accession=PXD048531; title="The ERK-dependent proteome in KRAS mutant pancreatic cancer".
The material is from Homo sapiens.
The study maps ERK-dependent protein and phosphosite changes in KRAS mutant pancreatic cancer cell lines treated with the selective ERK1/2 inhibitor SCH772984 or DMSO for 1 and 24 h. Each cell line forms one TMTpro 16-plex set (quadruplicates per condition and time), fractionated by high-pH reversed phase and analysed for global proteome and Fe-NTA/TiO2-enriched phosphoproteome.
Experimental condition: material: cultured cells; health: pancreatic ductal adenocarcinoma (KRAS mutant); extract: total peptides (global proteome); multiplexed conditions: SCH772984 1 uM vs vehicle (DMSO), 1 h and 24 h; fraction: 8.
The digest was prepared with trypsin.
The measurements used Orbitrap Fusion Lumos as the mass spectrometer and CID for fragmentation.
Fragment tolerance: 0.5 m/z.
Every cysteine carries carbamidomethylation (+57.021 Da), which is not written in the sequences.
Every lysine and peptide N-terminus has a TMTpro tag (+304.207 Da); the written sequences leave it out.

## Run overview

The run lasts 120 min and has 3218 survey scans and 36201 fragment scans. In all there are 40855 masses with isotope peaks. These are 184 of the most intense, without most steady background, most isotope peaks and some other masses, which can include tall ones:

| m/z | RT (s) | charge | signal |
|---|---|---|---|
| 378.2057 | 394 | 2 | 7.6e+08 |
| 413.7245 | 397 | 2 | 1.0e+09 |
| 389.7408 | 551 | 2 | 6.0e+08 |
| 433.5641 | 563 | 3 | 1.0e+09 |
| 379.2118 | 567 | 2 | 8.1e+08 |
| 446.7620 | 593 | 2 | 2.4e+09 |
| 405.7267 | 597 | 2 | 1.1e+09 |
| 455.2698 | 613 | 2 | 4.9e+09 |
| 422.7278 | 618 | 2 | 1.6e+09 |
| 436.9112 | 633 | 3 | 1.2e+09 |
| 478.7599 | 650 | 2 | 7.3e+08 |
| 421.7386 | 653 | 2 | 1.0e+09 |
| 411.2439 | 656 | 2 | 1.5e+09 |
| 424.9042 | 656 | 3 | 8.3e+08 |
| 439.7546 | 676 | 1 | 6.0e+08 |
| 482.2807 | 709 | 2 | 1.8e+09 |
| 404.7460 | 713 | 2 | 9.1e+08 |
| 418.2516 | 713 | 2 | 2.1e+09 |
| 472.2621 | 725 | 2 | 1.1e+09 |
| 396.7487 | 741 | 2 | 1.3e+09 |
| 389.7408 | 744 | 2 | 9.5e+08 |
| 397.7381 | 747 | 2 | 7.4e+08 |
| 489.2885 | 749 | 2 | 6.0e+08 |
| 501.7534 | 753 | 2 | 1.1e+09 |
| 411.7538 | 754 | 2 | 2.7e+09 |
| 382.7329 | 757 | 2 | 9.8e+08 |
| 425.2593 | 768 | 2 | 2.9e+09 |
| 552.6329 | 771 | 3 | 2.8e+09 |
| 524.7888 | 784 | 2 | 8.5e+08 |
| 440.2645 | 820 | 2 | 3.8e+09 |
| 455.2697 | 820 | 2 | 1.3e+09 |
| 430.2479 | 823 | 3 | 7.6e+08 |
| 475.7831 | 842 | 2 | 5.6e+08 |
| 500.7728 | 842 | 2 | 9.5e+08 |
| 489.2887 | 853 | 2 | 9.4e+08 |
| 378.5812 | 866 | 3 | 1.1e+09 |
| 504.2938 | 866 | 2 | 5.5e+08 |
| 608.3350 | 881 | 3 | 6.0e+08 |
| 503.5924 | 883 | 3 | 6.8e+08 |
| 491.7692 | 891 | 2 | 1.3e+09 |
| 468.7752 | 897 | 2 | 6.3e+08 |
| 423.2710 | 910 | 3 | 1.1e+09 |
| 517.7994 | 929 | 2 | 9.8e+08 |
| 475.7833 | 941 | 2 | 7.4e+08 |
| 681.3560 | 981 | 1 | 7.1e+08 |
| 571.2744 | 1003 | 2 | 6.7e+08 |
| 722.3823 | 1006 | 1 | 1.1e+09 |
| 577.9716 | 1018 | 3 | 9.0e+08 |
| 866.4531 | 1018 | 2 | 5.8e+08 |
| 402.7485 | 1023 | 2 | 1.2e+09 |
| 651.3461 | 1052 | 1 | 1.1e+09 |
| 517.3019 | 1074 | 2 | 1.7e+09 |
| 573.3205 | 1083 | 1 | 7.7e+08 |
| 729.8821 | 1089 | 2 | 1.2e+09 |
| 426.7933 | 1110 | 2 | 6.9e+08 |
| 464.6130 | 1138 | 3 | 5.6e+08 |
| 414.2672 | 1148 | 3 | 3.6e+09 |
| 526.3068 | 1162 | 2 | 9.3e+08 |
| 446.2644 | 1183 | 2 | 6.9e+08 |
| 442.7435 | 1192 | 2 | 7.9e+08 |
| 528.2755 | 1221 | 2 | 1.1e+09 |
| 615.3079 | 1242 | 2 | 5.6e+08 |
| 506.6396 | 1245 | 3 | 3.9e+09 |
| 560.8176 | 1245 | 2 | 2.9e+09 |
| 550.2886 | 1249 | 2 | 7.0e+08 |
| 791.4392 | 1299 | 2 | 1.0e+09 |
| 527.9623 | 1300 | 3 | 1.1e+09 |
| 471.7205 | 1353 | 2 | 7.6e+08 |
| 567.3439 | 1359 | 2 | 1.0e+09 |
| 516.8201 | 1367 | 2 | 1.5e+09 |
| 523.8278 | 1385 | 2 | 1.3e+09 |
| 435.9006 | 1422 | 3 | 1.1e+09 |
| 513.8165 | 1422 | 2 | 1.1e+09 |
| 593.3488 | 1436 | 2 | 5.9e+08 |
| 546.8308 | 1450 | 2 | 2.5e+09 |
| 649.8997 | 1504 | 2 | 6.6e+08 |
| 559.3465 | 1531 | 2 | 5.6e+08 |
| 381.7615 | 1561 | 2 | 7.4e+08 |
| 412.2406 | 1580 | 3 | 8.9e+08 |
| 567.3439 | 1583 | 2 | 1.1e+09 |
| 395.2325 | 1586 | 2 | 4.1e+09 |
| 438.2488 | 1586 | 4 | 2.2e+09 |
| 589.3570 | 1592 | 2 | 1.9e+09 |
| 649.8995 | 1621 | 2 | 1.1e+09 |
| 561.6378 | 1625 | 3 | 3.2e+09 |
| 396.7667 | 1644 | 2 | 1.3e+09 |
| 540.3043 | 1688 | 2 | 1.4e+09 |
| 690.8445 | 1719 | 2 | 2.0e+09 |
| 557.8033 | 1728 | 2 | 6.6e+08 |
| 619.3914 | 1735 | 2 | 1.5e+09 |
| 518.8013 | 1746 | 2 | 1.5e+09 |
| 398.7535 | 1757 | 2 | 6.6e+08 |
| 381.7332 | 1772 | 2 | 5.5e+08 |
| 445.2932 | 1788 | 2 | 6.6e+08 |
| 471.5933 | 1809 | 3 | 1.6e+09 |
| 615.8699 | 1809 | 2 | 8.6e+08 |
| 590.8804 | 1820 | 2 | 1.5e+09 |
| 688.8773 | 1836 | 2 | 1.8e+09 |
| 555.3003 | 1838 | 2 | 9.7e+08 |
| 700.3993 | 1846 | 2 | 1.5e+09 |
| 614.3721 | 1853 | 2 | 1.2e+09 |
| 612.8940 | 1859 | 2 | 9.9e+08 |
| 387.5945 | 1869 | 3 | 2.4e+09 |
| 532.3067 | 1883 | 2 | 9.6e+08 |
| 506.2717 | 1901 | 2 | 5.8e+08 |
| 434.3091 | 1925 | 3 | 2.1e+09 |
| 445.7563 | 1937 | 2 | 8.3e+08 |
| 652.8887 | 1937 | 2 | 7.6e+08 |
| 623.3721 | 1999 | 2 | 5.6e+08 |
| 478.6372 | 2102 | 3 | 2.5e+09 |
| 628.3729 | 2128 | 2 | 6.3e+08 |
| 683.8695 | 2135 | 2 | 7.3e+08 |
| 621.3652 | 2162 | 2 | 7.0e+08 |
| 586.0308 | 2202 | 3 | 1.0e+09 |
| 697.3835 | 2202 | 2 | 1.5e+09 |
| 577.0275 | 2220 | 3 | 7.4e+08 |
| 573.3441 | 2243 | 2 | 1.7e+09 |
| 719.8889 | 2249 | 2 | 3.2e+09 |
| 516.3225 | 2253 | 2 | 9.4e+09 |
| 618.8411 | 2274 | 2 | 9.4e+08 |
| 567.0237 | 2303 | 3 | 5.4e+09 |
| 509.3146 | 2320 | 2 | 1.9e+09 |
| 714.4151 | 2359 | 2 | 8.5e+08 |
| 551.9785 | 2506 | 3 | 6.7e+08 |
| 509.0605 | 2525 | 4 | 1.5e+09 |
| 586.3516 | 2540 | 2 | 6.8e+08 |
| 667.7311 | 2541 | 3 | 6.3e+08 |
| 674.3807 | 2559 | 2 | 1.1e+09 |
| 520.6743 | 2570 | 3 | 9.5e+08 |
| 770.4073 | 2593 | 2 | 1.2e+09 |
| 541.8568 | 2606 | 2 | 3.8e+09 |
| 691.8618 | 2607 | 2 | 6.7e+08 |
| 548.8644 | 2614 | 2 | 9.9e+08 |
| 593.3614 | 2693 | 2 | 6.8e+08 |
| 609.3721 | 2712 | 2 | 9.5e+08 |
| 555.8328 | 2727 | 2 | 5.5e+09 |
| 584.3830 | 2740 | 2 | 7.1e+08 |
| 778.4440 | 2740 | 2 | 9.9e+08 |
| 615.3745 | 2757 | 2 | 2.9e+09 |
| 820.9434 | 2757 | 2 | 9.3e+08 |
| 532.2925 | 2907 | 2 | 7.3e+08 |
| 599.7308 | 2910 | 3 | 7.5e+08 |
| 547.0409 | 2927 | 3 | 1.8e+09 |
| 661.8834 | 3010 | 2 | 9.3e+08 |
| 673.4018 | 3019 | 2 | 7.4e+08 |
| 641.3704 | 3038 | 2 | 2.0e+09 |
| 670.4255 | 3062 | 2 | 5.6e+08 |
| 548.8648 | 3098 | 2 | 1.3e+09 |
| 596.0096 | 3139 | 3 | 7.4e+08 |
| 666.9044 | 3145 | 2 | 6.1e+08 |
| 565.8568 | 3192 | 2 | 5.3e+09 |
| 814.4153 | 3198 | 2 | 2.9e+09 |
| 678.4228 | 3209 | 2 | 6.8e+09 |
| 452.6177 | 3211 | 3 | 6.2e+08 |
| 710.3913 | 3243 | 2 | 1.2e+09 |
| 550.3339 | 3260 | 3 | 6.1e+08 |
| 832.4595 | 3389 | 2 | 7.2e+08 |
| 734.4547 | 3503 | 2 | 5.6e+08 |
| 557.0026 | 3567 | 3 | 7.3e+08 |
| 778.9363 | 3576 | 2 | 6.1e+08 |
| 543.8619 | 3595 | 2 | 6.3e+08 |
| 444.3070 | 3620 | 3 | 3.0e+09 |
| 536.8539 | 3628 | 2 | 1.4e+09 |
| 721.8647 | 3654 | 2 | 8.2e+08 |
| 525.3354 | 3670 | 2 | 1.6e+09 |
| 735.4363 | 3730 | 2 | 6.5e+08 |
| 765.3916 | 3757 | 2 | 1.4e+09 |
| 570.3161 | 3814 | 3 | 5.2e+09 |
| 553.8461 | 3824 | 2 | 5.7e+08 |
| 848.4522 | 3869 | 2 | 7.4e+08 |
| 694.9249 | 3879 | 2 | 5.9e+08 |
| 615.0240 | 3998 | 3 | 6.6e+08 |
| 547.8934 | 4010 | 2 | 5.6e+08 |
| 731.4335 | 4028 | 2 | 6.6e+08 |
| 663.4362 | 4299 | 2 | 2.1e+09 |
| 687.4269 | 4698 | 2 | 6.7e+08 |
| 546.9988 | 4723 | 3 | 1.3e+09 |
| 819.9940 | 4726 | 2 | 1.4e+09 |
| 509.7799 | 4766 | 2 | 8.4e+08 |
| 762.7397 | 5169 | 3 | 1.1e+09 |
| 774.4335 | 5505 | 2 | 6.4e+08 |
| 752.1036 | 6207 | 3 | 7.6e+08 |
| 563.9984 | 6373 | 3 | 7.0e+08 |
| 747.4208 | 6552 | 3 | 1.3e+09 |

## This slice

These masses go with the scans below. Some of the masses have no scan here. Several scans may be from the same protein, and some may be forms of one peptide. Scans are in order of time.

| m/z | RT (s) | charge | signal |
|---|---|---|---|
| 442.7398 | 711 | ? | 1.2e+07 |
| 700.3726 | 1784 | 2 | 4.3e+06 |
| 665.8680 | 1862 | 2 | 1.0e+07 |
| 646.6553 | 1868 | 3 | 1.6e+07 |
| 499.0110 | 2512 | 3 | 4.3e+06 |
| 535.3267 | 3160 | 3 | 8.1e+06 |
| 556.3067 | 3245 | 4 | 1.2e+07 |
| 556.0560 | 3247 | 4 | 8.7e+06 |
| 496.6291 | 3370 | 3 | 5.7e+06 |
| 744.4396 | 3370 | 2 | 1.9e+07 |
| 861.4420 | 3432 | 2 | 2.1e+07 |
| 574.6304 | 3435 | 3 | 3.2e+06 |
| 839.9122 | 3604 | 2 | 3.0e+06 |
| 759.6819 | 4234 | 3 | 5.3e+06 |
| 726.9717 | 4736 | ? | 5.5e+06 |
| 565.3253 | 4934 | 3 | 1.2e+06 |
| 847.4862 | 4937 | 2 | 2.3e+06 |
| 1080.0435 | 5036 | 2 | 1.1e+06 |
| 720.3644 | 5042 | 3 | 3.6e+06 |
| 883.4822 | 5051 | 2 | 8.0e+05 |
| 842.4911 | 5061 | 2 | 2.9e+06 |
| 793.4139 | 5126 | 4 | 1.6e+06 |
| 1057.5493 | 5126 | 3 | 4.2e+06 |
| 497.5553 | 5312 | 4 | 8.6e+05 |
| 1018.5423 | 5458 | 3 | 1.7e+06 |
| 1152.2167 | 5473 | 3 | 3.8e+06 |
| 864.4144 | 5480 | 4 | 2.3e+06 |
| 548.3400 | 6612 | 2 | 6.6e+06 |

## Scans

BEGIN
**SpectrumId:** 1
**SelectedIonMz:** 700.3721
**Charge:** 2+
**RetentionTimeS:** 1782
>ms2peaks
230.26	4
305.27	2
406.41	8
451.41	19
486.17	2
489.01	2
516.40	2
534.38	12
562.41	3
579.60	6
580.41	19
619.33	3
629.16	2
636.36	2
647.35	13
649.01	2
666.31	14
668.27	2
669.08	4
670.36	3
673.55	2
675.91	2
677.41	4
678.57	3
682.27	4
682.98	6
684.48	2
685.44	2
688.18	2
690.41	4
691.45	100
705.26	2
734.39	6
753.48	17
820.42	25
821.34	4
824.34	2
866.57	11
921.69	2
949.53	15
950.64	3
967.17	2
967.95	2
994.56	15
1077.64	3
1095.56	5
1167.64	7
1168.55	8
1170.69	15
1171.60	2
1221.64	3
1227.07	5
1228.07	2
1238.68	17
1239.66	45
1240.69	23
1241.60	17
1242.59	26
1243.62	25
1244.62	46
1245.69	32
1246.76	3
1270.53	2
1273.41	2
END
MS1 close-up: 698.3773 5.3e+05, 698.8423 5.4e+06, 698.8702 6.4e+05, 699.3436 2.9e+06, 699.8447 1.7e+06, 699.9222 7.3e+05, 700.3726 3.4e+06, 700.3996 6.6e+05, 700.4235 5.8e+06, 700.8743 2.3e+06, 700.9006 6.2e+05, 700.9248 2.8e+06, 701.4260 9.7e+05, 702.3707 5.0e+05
Interpreted peaks: no assignments
Match: no peptide assigned

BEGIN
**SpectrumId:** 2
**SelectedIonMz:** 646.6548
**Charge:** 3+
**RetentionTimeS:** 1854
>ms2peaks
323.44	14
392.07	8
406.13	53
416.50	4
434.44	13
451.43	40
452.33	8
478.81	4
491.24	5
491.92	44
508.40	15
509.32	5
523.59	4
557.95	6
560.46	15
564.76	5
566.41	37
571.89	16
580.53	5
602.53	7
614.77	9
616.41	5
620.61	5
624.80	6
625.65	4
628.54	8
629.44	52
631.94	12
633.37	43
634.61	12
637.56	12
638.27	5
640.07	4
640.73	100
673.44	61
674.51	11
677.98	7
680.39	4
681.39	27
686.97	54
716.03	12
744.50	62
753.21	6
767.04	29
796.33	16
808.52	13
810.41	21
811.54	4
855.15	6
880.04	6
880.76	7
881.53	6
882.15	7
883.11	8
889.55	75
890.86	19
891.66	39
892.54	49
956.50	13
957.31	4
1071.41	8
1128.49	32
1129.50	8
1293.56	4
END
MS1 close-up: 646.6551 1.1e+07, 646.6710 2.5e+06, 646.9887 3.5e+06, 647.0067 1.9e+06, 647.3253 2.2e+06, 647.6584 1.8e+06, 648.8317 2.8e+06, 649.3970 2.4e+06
Interpreted peaks:
451.43  y1
566.41  y2
681.39  y3
796.33  y4
956.50  y5
478.81  y5++
1071.41  y6
1128.49  y7
564.76  y7++
633.37  y8++
767.04  y11++
560.46  b3
673.44  b4
810.41  b5
434.44  b6++
491.92  b7++
571.89  b8++
629.44  b9++
686.97  b10++
744.50  b11++
677.98  b10-H2O++
406.13  b1 or b5++
640.73  parent-H2O+++
452.33  y1 M+1
674.51  b4 M+1
811.54  b5 M+1
957.31  y5 M+1
1129.50  y7 M+1
Match: TPGLHGDCDDDK
Chance of being right: 99%
Source protein: Zinc finger protein-like 1 (ZFPL1, O95159)

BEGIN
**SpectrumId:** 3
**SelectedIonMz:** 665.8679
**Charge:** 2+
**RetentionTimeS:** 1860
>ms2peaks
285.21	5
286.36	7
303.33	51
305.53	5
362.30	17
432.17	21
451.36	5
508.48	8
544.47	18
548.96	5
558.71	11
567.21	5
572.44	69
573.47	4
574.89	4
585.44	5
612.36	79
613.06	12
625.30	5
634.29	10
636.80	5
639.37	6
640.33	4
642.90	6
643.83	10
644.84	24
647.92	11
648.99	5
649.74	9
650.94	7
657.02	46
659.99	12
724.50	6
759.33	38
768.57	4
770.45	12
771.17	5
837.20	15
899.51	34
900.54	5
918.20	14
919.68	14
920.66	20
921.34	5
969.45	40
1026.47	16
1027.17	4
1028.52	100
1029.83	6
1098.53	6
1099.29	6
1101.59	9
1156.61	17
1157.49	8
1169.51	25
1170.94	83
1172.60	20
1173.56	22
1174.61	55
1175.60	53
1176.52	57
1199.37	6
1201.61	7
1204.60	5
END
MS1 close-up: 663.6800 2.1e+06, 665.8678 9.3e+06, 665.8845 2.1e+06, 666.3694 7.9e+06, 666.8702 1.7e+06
Interpreted peaks:
303.33  y2
432.17  y3
759.33  y6
969.45  y8
362.30  b1
572.44  b3
770.45  b5
899.51  b6
1028.52  b7
1156.61  b8
285.21  y2-H2O
544.47  a3
657.02  parent-H2O++
573.47  b3 M+1
900.54  b6 M+1
1157.49  b8 M+1
Match: GPLPTEEQR
Chance of being right: 98%
Source protein: Plectin (PLEC, Q15149)

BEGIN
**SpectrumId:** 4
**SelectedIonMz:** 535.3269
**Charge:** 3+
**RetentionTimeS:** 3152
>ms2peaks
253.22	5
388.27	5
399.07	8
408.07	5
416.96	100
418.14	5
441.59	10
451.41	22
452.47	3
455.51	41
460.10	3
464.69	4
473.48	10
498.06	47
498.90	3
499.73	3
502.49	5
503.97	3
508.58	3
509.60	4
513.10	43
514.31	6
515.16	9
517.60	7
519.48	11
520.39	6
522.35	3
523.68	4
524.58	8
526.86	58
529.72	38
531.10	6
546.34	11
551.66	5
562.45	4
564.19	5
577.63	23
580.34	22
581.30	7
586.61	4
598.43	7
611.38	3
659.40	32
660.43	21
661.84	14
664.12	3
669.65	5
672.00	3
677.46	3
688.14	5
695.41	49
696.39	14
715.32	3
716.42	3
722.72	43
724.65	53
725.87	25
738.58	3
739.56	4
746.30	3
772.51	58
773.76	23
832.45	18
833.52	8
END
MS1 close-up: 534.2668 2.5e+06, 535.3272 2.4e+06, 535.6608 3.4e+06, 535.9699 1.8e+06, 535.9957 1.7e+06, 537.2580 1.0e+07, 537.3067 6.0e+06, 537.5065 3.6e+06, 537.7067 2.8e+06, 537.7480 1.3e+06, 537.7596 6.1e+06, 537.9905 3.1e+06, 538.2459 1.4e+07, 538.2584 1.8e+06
Interpreted peaks:
451.41  y1
580.34  y2
695.41  y3
832.45  y4
416.96  y4++
473.48  y5++
546.34  b2
659.40  b3
772.51  b4
455.51  b5++
513.10  b6++
577.63  b7++
452.47  y1 M+1
581.30  y2 M+1
696.39  y3 M+1
833.52  y4 M+1
Match: IQLIHDEK
Chance of being right: 99%
Source protein: Protein AHNAK2 (AHNAK2, Q8IVF2)

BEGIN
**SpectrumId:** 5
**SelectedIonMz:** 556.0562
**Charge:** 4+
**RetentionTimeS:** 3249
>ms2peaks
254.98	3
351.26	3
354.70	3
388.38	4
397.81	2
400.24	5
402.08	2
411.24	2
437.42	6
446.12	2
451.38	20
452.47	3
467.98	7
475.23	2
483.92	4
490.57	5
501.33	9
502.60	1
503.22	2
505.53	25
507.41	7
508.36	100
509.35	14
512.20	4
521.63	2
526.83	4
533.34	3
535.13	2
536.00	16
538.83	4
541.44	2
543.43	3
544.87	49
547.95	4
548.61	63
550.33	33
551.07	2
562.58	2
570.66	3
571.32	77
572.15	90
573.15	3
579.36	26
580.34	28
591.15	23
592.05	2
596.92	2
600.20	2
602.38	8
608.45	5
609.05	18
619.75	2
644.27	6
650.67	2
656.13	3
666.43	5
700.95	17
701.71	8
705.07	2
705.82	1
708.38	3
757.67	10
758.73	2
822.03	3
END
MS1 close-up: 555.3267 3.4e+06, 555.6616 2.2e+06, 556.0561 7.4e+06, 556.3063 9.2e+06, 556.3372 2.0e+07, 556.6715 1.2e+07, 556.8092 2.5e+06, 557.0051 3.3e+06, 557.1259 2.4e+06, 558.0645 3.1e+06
Interpreted peaks:
451.38  y1
508.36  y2
579.36  y3
708.38  y4
602.38  b2
700.95  b10++
757.67  b11++
505.53  b11+++
822.03  b12++
548.61  b12+++
572.15  b13+++
591.15  b14+++ or y8-H2O++
452.47  y1 M+1
509.35  y2 M+1
Match: HCHAAAATYILEAGK
Chance of being right: 99%
Source protein: COMM domain-containing protein 3 (COMMD3, Q9UBI1)

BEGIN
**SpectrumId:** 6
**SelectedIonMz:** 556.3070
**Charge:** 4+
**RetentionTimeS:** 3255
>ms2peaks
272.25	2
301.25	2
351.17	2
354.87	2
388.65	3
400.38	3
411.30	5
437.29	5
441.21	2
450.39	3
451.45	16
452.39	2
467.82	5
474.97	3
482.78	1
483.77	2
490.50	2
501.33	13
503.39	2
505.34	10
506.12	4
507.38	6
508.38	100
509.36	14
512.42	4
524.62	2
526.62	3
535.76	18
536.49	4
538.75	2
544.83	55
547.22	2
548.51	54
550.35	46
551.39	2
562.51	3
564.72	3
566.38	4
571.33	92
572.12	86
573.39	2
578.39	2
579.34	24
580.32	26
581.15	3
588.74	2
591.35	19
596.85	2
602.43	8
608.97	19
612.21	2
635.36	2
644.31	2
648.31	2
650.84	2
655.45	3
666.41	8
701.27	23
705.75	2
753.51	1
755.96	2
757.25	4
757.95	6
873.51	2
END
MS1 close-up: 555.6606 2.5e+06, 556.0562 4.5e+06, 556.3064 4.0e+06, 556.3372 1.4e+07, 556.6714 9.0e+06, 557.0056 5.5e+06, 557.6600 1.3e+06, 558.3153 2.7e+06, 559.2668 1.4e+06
Interpreted peaks:
451.45  y1
508.38  y2
579.34  y3
602.43  b2
512.42  b7++
701.27  b10++
505.34  b11+++
548.51  b12+++
452.39  y1 M+1
509.36  y2 M+1
Match: HCHAAAATYILEAGK with an M+1 precursor
Chance of being right: 99%
Source protein: COMM domain-containing protein 3 (COMMD3, Q9UBI1)

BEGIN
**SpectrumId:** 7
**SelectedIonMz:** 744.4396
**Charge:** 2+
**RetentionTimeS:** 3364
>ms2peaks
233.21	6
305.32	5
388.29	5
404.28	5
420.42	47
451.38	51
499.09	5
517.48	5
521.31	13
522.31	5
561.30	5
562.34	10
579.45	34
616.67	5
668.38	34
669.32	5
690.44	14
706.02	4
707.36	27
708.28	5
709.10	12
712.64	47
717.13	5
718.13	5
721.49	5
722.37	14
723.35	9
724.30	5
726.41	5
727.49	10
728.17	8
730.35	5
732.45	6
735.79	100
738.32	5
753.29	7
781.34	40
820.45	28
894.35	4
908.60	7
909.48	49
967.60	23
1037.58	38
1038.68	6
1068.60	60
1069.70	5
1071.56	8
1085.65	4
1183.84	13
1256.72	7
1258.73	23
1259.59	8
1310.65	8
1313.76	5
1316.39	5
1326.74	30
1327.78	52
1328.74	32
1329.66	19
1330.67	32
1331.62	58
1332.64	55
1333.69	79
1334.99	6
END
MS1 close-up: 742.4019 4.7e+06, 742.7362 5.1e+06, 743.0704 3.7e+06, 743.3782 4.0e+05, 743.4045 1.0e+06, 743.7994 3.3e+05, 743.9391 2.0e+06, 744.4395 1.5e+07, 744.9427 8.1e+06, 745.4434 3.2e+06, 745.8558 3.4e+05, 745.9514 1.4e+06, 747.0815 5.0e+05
Interpreted peaks:
451.38  y1
579.45  y2
707.36  y3
820.45  y4
967.60  y5
1068.60  y6
420.42  b1
521.31  b2
668.38  b3
781.34  b4
909.48  b5
1037.58  b6
561.30  y2-H2O
562.34  y2-NH3
690.44  y3-NH3
735.79  parent-H2O++
522.31  b2 M+1
669.32  b3 M+1
708.28  y3 M+1
1038.68  b6 M+1
1069.70  y6 M+1
Match: DTFLQQK
Chance of being right: 99%
Source protein: WASH complex subunit 4 (WASHC4, Q2M389)

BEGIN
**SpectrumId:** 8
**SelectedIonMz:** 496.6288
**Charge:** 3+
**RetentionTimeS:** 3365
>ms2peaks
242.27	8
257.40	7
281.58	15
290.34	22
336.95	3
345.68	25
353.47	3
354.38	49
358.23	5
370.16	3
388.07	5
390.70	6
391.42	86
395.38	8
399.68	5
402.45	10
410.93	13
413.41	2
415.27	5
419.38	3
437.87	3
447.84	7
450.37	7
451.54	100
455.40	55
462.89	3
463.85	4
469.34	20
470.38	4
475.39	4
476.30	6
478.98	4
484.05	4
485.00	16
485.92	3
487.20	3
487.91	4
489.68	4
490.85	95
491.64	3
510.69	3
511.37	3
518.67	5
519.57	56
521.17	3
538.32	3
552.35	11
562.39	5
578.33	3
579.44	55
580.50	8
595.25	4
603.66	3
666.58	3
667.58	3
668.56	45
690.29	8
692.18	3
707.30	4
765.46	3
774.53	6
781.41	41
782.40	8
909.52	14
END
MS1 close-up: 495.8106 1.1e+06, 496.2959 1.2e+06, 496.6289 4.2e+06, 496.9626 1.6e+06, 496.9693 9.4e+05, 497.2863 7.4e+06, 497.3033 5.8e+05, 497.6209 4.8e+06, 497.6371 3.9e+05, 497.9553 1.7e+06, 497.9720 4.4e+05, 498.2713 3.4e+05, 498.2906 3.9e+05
Same neutral mass as scan 7, in a different charge state and at about the same time. Shared peaks include scan 7's b3, b4, b5, y1 and y2.
Interpreted peaks:
451.54  y1
579.44  y2
290.34  y2++
354.38  y3++
410.93  y4++
668.56  b3
781.41  b4
391.42  b4++
909.52  b5
455.40  b5++
519.57  b6++
490.85  parent-H2O+++
580.50  y2 M+1
782.40  b4 M+1
Match: DTFLQQK
Chance of being right: 98%
Source protein: WASH complex subunit 4 (WASHC4, Q2M389)

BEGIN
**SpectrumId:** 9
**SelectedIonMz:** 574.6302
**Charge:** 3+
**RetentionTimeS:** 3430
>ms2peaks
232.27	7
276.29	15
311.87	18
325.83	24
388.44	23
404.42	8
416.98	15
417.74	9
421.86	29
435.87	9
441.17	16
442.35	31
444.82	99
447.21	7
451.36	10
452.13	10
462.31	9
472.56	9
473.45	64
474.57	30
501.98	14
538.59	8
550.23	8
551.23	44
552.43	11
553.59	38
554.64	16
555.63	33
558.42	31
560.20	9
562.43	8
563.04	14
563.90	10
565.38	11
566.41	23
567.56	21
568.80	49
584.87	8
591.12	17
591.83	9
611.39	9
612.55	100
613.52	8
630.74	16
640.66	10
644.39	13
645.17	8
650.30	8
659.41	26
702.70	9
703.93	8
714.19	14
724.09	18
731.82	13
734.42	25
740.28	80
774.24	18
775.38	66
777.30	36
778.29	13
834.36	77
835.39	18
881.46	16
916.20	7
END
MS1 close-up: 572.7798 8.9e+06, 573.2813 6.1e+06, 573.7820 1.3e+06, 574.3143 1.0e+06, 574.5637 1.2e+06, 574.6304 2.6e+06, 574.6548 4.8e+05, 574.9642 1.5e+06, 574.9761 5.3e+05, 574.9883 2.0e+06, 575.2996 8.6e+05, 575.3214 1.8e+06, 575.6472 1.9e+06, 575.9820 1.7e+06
Interpreted peaks:
276.29  y2
462.31  y3
591.12  y4
777.30  y6
834.36  y7
538.59  y9++
404.42  b1
775.38  b5
444.82  b6++
473.45  b7++
501.98  b8++
566.41  b9++
630.74  b10++
724.09  b11++
568.80  parent-H2O+++
778.29  y6 M+1
835.39  y7 M+1
Match: VEGGQLGGEEWTR
Chance of being right: 99%
Source protein: SHC-transforming protein 1 (SHC1, P29353)

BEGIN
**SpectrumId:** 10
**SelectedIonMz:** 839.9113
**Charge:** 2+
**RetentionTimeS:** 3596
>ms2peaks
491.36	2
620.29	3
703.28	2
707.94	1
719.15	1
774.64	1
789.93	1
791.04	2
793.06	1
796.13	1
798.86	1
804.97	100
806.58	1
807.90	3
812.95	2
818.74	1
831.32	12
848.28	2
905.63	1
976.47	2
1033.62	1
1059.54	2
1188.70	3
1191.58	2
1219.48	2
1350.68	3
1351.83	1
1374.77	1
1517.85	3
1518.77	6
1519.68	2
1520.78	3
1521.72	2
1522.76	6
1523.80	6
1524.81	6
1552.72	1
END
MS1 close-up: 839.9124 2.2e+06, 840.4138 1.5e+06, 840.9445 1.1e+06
Interpreted peaks:
1188.70  y11
620.29  b3
848.28  b5
976.47  b7
1350.68  b10
1351.83  b10 M+1
Match: GEEVEGAGWMPGR
Chance of being right: 90%
Source protein: Protein AHNAK2 (AHNAK2, Q8IVF2)

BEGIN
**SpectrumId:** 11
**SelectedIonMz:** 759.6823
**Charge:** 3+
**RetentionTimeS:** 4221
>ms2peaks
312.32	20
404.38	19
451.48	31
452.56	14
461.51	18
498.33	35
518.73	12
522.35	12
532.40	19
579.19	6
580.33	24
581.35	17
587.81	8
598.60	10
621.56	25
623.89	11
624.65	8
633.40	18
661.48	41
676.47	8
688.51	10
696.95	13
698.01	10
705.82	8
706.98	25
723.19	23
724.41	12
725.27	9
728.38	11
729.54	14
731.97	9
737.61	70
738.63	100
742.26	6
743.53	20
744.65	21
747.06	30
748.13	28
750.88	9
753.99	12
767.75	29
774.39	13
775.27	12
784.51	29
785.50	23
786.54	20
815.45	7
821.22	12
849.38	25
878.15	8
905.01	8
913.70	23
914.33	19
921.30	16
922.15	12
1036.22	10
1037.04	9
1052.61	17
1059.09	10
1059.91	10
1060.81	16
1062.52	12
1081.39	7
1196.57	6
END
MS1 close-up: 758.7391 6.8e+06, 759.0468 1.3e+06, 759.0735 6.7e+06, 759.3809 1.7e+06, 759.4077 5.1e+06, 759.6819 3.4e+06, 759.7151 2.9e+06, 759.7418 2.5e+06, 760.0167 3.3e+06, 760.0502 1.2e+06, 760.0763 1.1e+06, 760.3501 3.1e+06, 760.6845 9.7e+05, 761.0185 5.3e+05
Interpreted peaks:
312.32  y2
498.33  y3
661.48  y4
774.39  y5
1081.39  y7
621.56  y8++
404.38  b1
532.40  b2
633.40  b3
1196.57  b7
461.51  y6++ or b5++
743.53  b4-H2O or b9-H2O++
753.99  parent-H2O+++
Match: VQTQCDCCFLYWHR
Chance of being right: 99%
Source protein: WASH complex subunit 4 (WASHC4, Q2M389)

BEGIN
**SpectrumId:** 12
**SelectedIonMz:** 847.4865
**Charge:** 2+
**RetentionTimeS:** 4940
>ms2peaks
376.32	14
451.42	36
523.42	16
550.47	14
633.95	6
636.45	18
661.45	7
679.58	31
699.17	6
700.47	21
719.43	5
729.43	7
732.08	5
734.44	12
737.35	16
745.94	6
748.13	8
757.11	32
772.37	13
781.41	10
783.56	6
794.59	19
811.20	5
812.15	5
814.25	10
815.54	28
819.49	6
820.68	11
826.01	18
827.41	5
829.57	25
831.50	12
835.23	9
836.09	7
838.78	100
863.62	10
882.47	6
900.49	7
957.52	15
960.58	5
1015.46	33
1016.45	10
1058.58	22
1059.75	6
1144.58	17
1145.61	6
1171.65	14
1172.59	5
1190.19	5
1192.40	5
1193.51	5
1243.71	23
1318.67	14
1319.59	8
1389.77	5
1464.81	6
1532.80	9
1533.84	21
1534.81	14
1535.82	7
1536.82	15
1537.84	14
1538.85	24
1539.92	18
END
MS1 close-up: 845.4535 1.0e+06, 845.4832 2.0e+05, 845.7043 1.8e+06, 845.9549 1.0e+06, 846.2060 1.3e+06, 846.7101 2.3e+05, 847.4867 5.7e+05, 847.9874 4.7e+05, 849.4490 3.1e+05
Interpreted peaks:
451.42  y1
550.47  y2
679.58  y3
794.59  y4
957.52  y5
1058.58  y6
1171.65  y7
1318.67  y8
376.32  b1
523.42  b2
636.45  b3
737.35  b4
900.49  b5
1015.46  b6
1144.58  b7
1243.71  b8
661.45  y3-H2O
719.43  b4-H2O
882.47  b5-H2O
838.78  parent-H2O++
1016.45  b6 M+1
1059.75  y6 M+1
1145.61  b7 M+1
1172.59  y7 M+1
1319.59  y8 M+1
Match: AFLTYDEVK
Chance of being right: 99%
Source protein: E3 ubiquitin-protein ligase CBL (CBL, P22681) (or a close relative)

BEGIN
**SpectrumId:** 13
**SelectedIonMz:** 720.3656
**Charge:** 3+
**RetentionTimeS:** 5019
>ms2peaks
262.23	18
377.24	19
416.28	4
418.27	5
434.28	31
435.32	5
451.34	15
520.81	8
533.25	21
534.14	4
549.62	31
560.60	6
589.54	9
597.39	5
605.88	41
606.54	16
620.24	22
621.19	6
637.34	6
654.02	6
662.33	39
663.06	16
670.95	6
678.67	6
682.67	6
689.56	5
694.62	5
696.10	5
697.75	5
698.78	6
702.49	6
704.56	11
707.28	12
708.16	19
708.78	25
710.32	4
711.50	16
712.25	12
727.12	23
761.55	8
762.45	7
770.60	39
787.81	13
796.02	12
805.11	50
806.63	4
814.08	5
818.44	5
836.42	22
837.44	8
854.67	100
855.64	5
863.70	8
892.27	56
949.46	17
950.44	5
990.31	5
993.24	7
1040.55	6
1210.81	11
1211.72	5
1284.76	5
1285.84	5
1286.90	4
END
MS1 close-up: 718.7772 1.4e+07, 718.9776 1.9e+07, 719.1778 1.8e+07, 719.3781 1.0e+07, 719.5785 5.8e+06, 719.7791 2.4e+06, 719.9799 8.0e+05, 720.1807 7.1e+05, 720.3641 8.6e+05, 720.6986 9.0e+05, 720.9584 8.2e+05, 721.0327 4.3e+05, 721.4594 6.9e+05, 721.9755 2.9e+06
Interpreted peaks:
262.23  y2
377.24  y3
434.28  y4
533.25  y5
620.24  y6
707.28  y7
836.42  y8
949.46  y9
560.60  y11++
597.39  b2
1040.55  b6
520.81  b6++
605.88  b8++
662.33  b9++
727.12  b10++
770.60  b11++
814.08  b12++
863.70  b13++
892.27  b14++
993.24  b16++
416.28  y4-H2O
761.55  b11-H2O++
805.11  b12-H2O++
854.67  b13-H2O++
435.32  y4 M+1
534.14  y5 M+1
621.19  y6 M+1
950.44  y9 M+1
Match: YEESNLGLLESSVGDSR
Chance of being right: 99%
Source protein: Actin-histidine N-methyltransferase (SETD3, Q86TU7)

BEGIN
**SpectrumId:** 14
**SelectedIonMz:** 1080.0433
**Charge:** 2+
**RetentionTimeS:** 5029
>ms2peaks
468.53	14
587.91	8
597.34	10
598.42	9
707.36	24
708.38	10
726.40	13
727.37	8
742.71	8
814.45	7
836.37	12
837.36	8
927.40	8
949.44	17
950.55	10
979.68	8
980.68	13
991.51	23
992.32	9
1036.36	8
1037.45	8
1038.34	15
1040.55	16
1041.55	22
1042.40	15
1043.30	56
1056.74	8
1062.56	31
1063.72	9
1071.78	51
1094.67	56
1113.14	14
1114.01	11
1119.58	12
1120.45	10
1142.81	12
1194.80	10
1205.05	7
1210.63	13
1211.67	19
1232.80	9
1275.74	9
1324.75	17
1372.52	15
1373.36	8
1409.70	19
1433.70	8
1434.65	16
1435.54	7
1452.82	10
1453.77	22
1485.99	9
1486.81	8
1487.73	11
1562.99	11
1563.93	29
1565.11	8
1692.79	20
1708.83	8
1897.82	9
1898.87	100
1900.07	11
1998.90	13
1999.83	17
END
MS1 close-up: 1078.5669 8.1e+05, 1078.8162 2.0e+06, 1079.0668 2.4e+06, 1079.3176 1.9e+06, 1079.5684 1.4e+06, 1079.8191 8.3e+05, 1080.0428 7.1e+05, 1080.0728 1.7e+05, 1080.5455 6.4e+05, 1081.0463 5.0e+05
Same neutral mass as scan 13, in a different charge state and at about the same time. The peaks in common include that scan's b2, b6, y7, y8 and y9.
Interpreted peaks:
707.36  y7
836.37  y8
949.44  y9
1062.56  y10
1119.58  y11
1232.80  y12
1433.70  y14
597.34  b2
726.40  b3
927.40  b5
1040.55  b6
1210.63  b8
1452.82  b10
1897.82  b15
1708.83  b13-NH3
837.36  y8 M+1
950.55  y9 M+1
1063.72  y10 M+1
1120.45  y11 M+1
Match: YEESNLGLLESSVGDSR
Chance of being right: 99%
Source protein: Actin-histidine N-methyltransferase (SETD3, Q86TU7)

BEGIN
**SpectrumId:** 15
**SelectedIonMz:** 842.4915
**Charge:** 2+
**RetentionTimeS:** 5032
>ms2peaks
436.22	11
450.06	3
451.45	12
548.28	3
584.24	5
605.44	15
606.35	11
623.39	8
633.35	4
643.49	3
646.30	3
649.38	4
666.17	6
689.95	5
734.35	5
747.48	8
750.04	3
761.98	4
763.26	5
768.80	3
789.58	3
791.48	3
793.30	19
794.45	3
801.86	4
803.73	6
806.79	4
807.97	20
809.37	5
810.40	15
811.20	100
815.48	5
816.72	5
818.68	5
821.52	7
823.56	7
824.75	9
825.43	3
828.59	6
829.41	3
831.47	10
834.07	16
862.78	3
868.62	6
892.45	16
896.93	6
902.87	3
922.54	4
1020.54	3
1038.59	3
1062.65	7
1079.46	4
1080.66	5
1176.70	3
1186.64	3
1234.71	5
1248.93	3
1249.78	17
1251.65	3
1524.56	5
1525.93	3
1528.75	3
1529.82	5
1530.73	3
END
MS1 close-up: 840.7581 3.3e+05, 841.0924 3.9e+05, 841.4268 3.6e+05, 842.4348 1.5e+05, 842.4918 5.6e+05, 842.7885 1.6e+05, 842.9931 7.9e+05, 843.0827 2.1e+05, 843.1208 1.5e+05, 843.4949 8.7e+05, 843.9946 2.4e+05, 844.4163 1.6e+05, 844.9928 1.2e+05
Interpreted peaks:
451.45  y1
605.44  y3
1038.59  y8
436.22  b1
646.30  b3
793.30  b4
1079.46  b8
1176.70  b9
1020.54  y8-H2O
794.45  b4 M+1
Match: MPLFGASAPGK
Chance of being right: 99%
Source protein: Protein AHNAK2 (AHNAK2, Q8IVF2)

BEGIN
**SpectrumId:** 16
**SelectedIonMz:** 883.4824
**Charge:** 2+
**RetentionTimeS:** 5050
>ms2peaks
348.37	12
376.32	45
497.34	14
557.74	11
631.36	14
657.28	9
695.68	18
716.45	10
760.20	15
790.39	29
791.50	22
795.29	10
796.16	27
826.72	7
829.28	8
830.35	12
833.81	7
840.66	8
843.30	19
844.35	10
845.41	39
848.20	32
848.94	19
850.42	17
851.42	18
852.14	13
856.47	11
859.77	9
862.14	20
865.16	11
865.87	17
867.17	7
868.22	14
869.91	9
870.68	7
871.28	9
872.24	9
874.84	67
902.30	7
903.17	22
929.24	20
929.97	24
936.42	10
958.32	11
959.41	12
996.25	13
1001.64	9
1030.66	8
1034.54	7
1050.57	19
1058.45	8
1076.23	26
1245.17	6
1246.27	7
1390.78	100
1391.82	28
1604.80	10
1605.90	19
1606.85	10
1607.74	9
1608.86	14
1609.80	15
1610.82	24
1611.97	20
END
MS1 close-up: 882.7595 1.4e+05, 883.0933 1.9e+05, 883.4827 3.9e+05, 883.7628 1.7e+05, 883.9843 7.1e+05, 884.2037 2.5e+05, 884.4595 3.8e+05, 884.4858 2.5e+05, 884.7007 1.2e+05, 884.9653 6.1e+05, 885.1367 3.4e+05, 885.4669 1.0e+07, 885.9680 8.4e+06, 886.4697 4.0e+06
Interpreted peaks:
936.42  y8
1050.57  y9
1390.78  y12
376.32  b1
716.45  b4
830.35  b5
348.37  a1
874.84  parent-H2O++
1391.82  y12 M+1
Match: APNENGPYFLALR
Chance of being right: 90%
Source protein: Lysosomal phospholipase A and acyltransferase (PLA2G15, Q8NCC3)

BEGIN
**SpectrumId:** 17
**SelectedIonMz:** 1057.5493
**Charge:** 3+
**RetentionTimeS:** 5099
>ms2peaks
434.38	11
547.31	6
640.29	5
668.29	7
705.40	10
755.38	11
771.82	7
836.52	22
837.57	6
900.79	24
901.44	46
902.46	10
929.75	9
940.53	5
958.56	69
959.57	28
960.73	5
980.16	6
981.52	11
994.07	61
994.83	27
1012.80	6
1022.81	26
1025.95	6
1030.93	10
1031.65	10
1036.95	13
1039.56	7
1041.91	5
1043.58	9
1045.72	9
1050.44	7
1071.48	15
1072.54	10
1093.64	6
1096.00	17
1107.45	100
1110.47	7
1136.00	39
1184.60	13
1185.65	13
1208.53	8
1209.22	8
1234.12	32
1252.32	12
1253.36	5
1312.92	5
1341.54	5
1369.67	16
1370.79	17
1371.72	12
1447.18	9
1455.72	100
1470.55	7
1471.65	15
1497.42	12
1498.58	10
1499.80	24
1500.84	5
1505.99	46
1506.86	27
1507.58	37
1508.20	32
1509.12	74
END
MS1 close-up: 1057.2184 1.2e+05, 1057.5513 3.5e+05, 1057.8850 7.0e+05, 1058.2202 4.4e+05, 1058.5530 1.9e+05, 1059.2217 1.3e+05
Interpreted peaks:
547.31  y5
705.40  y7
901.44  y9
958.56  y10
1071.48  y11
1184.60  y12
1370.79  y14
1499.80  y15
1030.93  y17++
1096.00  y18++
1208.53  y20++
1252.32  y21++
1369.67  y23++
434.38  b1
668.29  b3
755.38  b4
981.52  b6
1110.47  b7
836.52  b9++
929.75  b11++
994.07  b12++
1050.44  b13++
1107.45  b14++
1136.00  b15++
1234.12  b17++
1312.92  b19++
1341.54  b20++
1455.72  b22++
940.53  y10-H2O
640.29  a3
902.46  y9 M+1
959.57  y10 M+1
1072.54  y11 M+1
1371.72  y14 M+1
1500.84  y15 M+1
Match: ESFSPEEKEEGELIGPVGTGLDSR
Chance of being right: 99%
Source protein: Protein AHNAK2 (AHNAK2, Q8IVF2)

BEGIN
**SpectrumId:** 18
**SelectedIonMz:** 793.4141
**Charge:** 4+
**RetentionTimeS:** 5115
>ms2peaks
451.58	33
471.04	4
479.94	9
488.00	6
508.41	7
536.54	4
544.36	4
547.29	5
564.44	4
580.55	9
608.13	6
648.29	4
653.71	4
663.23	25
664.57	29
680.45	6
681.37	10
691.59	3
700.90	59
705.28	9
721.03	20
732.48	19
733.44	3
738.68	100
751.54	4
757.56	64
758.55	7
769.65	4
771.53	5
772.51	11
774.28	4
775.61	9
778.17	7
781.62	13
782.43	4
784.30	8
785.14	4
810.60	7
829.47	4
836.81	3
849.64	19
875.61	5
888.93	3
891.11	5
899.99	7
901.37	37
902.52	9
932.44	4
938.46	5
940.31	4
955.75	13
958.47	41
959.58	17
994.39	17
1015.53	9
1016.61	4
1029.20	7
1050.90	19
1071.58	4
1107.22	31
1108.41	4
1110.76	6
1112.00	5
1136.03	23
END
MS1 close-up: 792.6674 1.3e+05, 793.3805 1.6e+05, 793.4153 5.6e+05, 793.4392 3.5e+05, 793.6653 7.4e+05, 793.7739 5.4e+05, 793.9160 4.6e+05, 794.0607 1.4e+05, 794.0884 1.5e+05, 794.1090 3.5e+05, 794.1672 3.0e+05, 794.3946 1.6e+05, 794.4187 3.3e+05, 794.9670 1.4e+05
The same neutral mass as scan 17, at another charge and at about the same time. Shared peaks include scan 17's b13++, b14++, b15++, y5, y7, y9, y10 and y11.
Interpreted peaks:
547.29  y5
648.29  y6
705.28  y7
901.37  y9
451.58  y9++
958.47  y10
479.94  y10++
1071.58  y11
994.39  b12++
1050.90  b13++
1107.22  b14++
1136.03  b15++
902.52  y9 M+1
959.58  y10 M+1
Match: ESFSPEEKEEGELIGPVGTGLDSR
Chance of being right: 90%
Source protein: Protein AHNAK2 (AHNAK2, Q8IVF2)

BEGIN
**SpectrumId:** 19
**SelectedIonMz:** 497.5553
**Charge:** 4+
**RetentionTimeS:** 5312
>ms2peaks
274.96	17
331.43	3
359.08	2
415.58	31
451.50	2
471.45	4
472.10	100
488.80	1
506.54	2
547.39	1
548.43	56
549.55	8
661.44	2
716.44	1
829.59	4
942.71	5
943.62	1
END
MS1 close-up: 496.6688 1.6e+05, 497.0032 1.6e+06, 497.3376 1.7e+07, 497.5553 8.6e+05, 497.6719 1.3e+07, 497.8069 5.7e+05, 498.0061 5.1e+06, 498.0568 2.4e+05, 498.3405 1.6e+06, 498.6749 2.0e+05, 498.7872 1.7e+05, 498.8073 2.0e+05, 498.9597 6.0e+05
Interpreted peaks:
548.43  y2
274.96  y2++
331.43  y3++
506.54  y6++
549.55  y2 M+1
Match: LGDSWLPRPIPK
Chance of being right: 90%
Source protein: E3 ubiquitin-protein ligase CBL (CBL, P22681)

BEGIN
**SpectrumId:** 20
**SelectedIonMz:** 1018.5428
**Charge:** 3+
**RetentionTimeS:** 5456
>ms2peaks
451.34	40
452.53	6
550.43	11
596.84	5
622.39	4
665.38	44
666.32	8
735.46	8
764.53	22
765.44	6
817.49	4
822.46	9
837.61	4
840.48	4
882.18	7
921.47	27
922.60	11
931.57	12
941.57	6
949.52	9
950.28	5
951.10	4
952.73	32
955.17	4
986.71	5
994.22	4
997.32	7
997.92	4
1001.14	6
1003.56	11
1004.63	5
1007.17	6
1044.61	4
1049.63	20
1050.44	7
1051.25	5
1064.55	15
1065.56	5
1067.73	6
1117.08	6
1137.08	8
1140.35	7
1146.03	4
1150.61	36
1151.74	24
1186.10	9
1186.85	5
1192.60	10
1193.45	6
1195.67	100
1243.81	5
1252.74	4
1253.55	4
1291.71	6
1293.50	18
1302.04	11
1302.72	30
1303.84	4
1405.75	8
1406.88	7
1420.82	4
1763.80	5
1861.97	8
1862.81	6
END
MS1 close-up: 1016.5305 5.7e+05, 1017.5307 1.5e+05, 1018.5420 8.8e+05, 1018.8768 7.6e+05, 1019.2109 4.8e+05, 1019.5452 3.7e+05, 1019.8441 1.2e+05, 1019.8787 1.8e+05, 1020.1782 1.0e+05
Interpreted peaks:
451.34  y1
550.43  y2
665.38  y3
764.53  y4
949.52  y6
1064.55  y7
1192.60  y8
596.84  y8++
1291.71  y9
1420.82  y10
952.73  y15++
1117.08  y18++
622.39  b3
735.46  b4
822.46  b5
921.47  b6
1049.63  b7
1150.61  b8
1405.75  b11
817.49  b13++
882.18  b14++
1861.97  b15
1252.74  b21++
1302.04  b22++
986.71  b16-H2O++
1186.10  b20-H2O++
1243.81  b21-H2O++
931.57  b15++ or y6-H2O
1293.50  b22-H2O++ or b22-NH3++
452.53  y1 M+1
666.32  y3 M+1
765.44  y4 M+1
922.60  b6 M+1
1050.44  b7 M+1
1065.56  y7 M+1
1151.74  b8 M+1
1193.45  y8 M+1
1406.88  b11 M+1
1862.81  b15 M+1
Match: TTDLSVQTPSADLEVQDGQVDVK
Chance of being right: 99%
Source protein: Protein AHNAK2 (AHNAK2, Q8IVF2)

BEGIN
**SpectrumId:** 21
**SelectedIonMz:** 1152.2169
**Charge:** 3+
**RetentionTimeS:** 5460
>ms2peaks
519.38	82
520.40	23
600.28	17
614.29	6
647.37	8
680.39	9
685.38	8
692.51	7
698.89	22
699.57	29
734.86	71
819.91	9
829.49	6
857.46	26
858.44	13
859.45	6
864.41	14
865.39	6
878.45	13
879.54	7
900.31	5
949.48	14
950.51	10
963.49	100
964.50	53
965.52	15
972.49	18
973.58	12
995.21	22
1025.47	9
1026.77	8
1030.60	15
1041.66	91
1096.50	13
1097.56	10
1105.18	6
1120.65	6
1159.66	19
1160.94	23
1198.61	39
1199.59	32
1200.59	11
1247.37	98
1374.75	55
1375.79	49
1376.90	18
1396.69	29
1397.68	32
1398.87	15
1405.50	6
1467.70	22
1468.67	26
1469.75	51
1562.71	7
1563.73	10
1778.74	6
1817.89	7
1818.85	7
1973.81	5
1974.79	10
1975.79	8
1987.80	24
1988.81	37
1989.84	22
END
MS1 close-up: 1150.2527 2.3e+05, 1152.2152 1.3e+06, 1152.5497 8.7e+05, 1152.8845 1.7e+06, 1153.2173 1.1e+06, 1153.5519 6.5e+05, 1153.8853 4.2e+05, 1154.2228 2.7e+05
Interpreted peaks:
519.38  y4
647.37  y5
857.46  y7
972.49  y8
1198.61  y10
600.28  y10++
1396.69  y12
698.89  y12++
1467.70  y13
1105.18  y20++
692.51  b4
864.41  b6
963.49  b7
1159.66  b9
1374.75  b11
1817.89  b15
1468.67  b26++
1562.71  y14-H2O
1563.73  y14-NH3
900.31  b15-H2O++
1096.50  y20-NH3++ or y20-H2O++
520.40  y4 M+1
858.44  y7 M+1
865.39  b6 M+1
964.50  b7 M+1
973.58  y8 M+1
1199.59  y10 M+1
1375.79  b11 M+1
1818.85  b15 M+1
Match: GCGLGDVPVSQPCGEGIAPTPEDPLQPSCR
Chance of being right: 90%
Source protein: Protein AHNAK2 (AHNAK2, Q8IVF2)

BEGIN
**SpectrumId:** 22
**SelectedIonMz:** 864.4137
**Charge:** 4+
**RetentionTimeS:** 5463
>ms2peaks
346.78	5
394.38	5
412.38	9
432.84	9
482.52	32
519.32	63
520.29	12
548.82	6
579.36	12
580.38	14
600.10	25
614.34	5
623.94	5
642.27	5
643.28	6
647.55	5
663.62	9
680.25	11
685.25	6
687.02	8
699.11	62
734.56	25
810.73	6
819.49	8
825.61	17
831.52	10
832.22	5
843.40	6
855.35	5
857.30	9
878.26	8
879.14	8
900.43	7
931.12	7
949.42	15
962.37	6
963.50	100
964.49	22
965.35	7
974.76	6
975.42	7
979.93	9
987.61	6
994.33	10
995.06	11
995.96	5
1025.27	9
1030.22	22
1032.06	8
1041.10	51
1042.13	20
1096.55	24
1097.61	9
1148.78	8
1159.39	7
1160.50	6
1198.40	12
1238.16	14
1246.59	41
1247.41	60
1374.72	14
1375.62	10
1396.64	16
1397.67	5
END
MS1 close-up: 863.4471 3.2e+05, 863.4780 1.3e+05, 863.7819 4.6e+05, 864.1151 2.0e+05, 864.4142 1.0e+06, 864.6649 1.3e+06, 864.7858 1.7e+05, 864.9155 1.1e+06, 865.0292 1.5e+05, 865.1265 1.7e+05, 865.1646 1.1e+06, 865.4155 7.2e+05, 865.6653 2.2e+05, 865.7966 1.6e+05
Same neutral mass as scan 21, at another charge and at about the same time. Shared peaks include that scan's b7, b11, y4, y7, y10++, y12 and y12++.
Interpreted peaks:
519.32  y4
857.30  y7
600.10  y10++
1396.64  y12
699.11  y12++
734.56  y13++
819.49  y15++
1041.10  y19++
1148.78  y21++
579.36  b3
432.84  b6++
963.50  b7
482.52  b7++
580.38  b9++
1374.72  b11
994.33  b17++
1030.22  b18++
1032.06  y19-H2O++
900.43  b15-H2O++
1198.40  y22++ or y10
1246.59  b10 or y23++
520.29  y4 M+1
964.49  b7 M+1
1375.62  b11 M+1
1397.67  y12 M+1
Match: GCGLGDVPVSQPCGEGIAPTPEDPLQPSCR
Chance of being right: 90%
Source protein: Protein AHNAK2 (AHNAK2, Q8IVF2)

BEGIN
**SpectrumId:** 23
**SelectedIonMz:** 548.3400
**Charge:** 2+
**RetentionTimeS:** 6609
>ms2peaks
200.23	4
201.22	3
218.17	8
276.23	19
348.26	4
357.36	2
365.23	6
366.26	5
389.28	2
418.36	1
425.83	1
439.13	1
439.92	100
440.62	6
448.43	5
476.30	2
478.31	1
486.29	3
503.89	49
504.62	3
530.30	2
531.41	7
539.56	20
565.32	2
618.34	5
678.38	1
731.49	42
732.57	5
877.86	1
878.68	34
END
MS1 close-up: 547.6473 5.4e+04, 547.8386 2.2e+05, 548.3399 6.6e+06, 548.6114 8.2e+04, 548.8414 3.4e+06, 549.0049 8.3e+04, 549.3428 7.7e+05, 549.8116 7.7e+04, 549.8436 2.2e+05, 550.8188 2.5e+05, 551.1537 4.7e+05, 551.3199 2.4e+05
Interpreted peaks:
218.17  y2
365.23  y3
478.31  y4
565.32  y5
418.36  b1
531.41  b2
618.34  b3
731.49  b4
878.68  b5
200.23  y2-H2O
348.26  y3-NH3
539.56  parent-H2O++
732.57  b4 M+1
Match: LISLFQA
Chance of being right: 50%
Next best: IISLFQA - 50%
Source protein: Plectin (PLEC, Q15149) (or a close relative)

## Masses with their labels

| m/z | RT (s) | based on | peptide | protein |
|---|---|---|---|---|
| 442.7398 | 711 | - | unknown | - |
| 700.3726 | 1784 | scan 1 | unknown | - |
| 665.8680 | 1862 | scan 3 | GPLPTEEQR | PLEC |
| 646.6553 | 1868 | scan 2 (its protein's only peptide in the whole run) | TPGLHGDCDDDK | ZFPL1 (rests on one peptide) |
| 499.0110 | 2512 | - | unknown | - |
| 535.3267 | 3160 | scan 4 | IQLIHDEK | AHNAK2 |
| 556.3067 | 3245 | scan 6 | HCHAAAATYILEAGK with an M+1 precursor | COMMD3 |
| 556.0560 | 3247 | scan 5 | HCHAAAATYILEAGK | COMMD3 |
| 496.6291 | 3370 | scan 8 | DTFLQQK | WASHC4 |
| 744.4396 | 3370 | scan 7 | DTFLQQK | WASHC4 |
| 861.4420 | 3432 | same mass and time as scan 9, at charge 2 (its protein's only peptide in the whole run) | VEGGQLGGEEWTR | SHC1 (rests on one peptide) |
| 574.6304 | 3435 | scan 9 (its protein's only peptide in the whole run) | VEGGQLGGEEWTR | SHC1 (rests on one peptide) |
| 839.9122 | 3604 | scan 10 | GEEVEGAGWMPGR | AHNAK2 |
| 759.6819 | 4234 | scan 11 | VQTQCDCCFLYWHR | WASHC4 |
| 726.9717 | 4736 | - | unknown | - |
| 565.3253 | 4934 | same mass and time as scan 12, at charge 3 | AFLTYDEVK | CBL (or a close relative) |
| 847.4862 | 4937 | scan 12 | AFLTYDEVK | CBL (or a close relative) |
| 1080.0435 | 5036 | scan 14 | YEESNLGLLESSVGDSR | SETD3 |
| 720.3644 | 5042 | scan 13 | YEESNLGLLESSVGDSR | SETD3 |
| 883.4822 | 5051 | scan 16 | APNENGPYFLALR | PLA2G15 |
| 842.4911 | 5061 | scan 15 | MPLFGASAPGK | AHNAK2 |
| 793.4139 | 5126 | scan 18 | ESFSPEEKEEGELIGPVGTGLDSR | AHNAK2 |
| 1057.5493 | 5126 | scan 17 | ESFSPEEKEEGELIGPVGTGLDSR | AHNAK2 |
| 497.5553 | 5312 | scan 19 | LGDSWLPRPIPK | CBL |
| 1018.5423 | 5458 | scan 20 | TTDLSVQTPSADLEVQDGQVDVK | AHNAK2 |
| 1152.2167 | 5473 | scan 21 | GCGLGDVPVSQPCGEGIAPTPEDPLQPSCR | AHNAK2 |
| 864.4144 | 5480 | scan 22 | GCGLGDVPVSQPCGEGIAPTPEDPLQPSCR | AHNAK2 |
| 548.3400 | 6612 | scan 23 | LISLFQA (I or L uncertain) | PLEC (or a close relative) |

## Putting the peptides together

- Scans 3 and 23: 2 peptides of Plectin (PLEC, Q15149). These scans cover residues 130-138 and 4159-4165 of its 4684 residues. 1 of the peptides could also come from a close relative.
- Scans 4, 10, 15, 17, 18, 20, 21 and 22: 6 peptides of Protein AHNAK2 (AHNAK2, Q8IVF2). These scans cover residues 529-541, 648-655, 682-692, 720-742, 5135-5164 and 5738-5761 of its 5795 residues.
- Scans 7, 8 and 11: 2 peptides of WASH complex subunit 4 (WASHC4, Q2M389). These scans cover residues 388-394 and 597-610 of its 1173 residues.
- Scans 12 and 19: 2 peptides of E3 ubiquitin-protein ligase CBL (CBL, P22681). These scans cover residues 270-278 and 586-597 of its 906 residues. 1 of the peptides could also come from a close relative.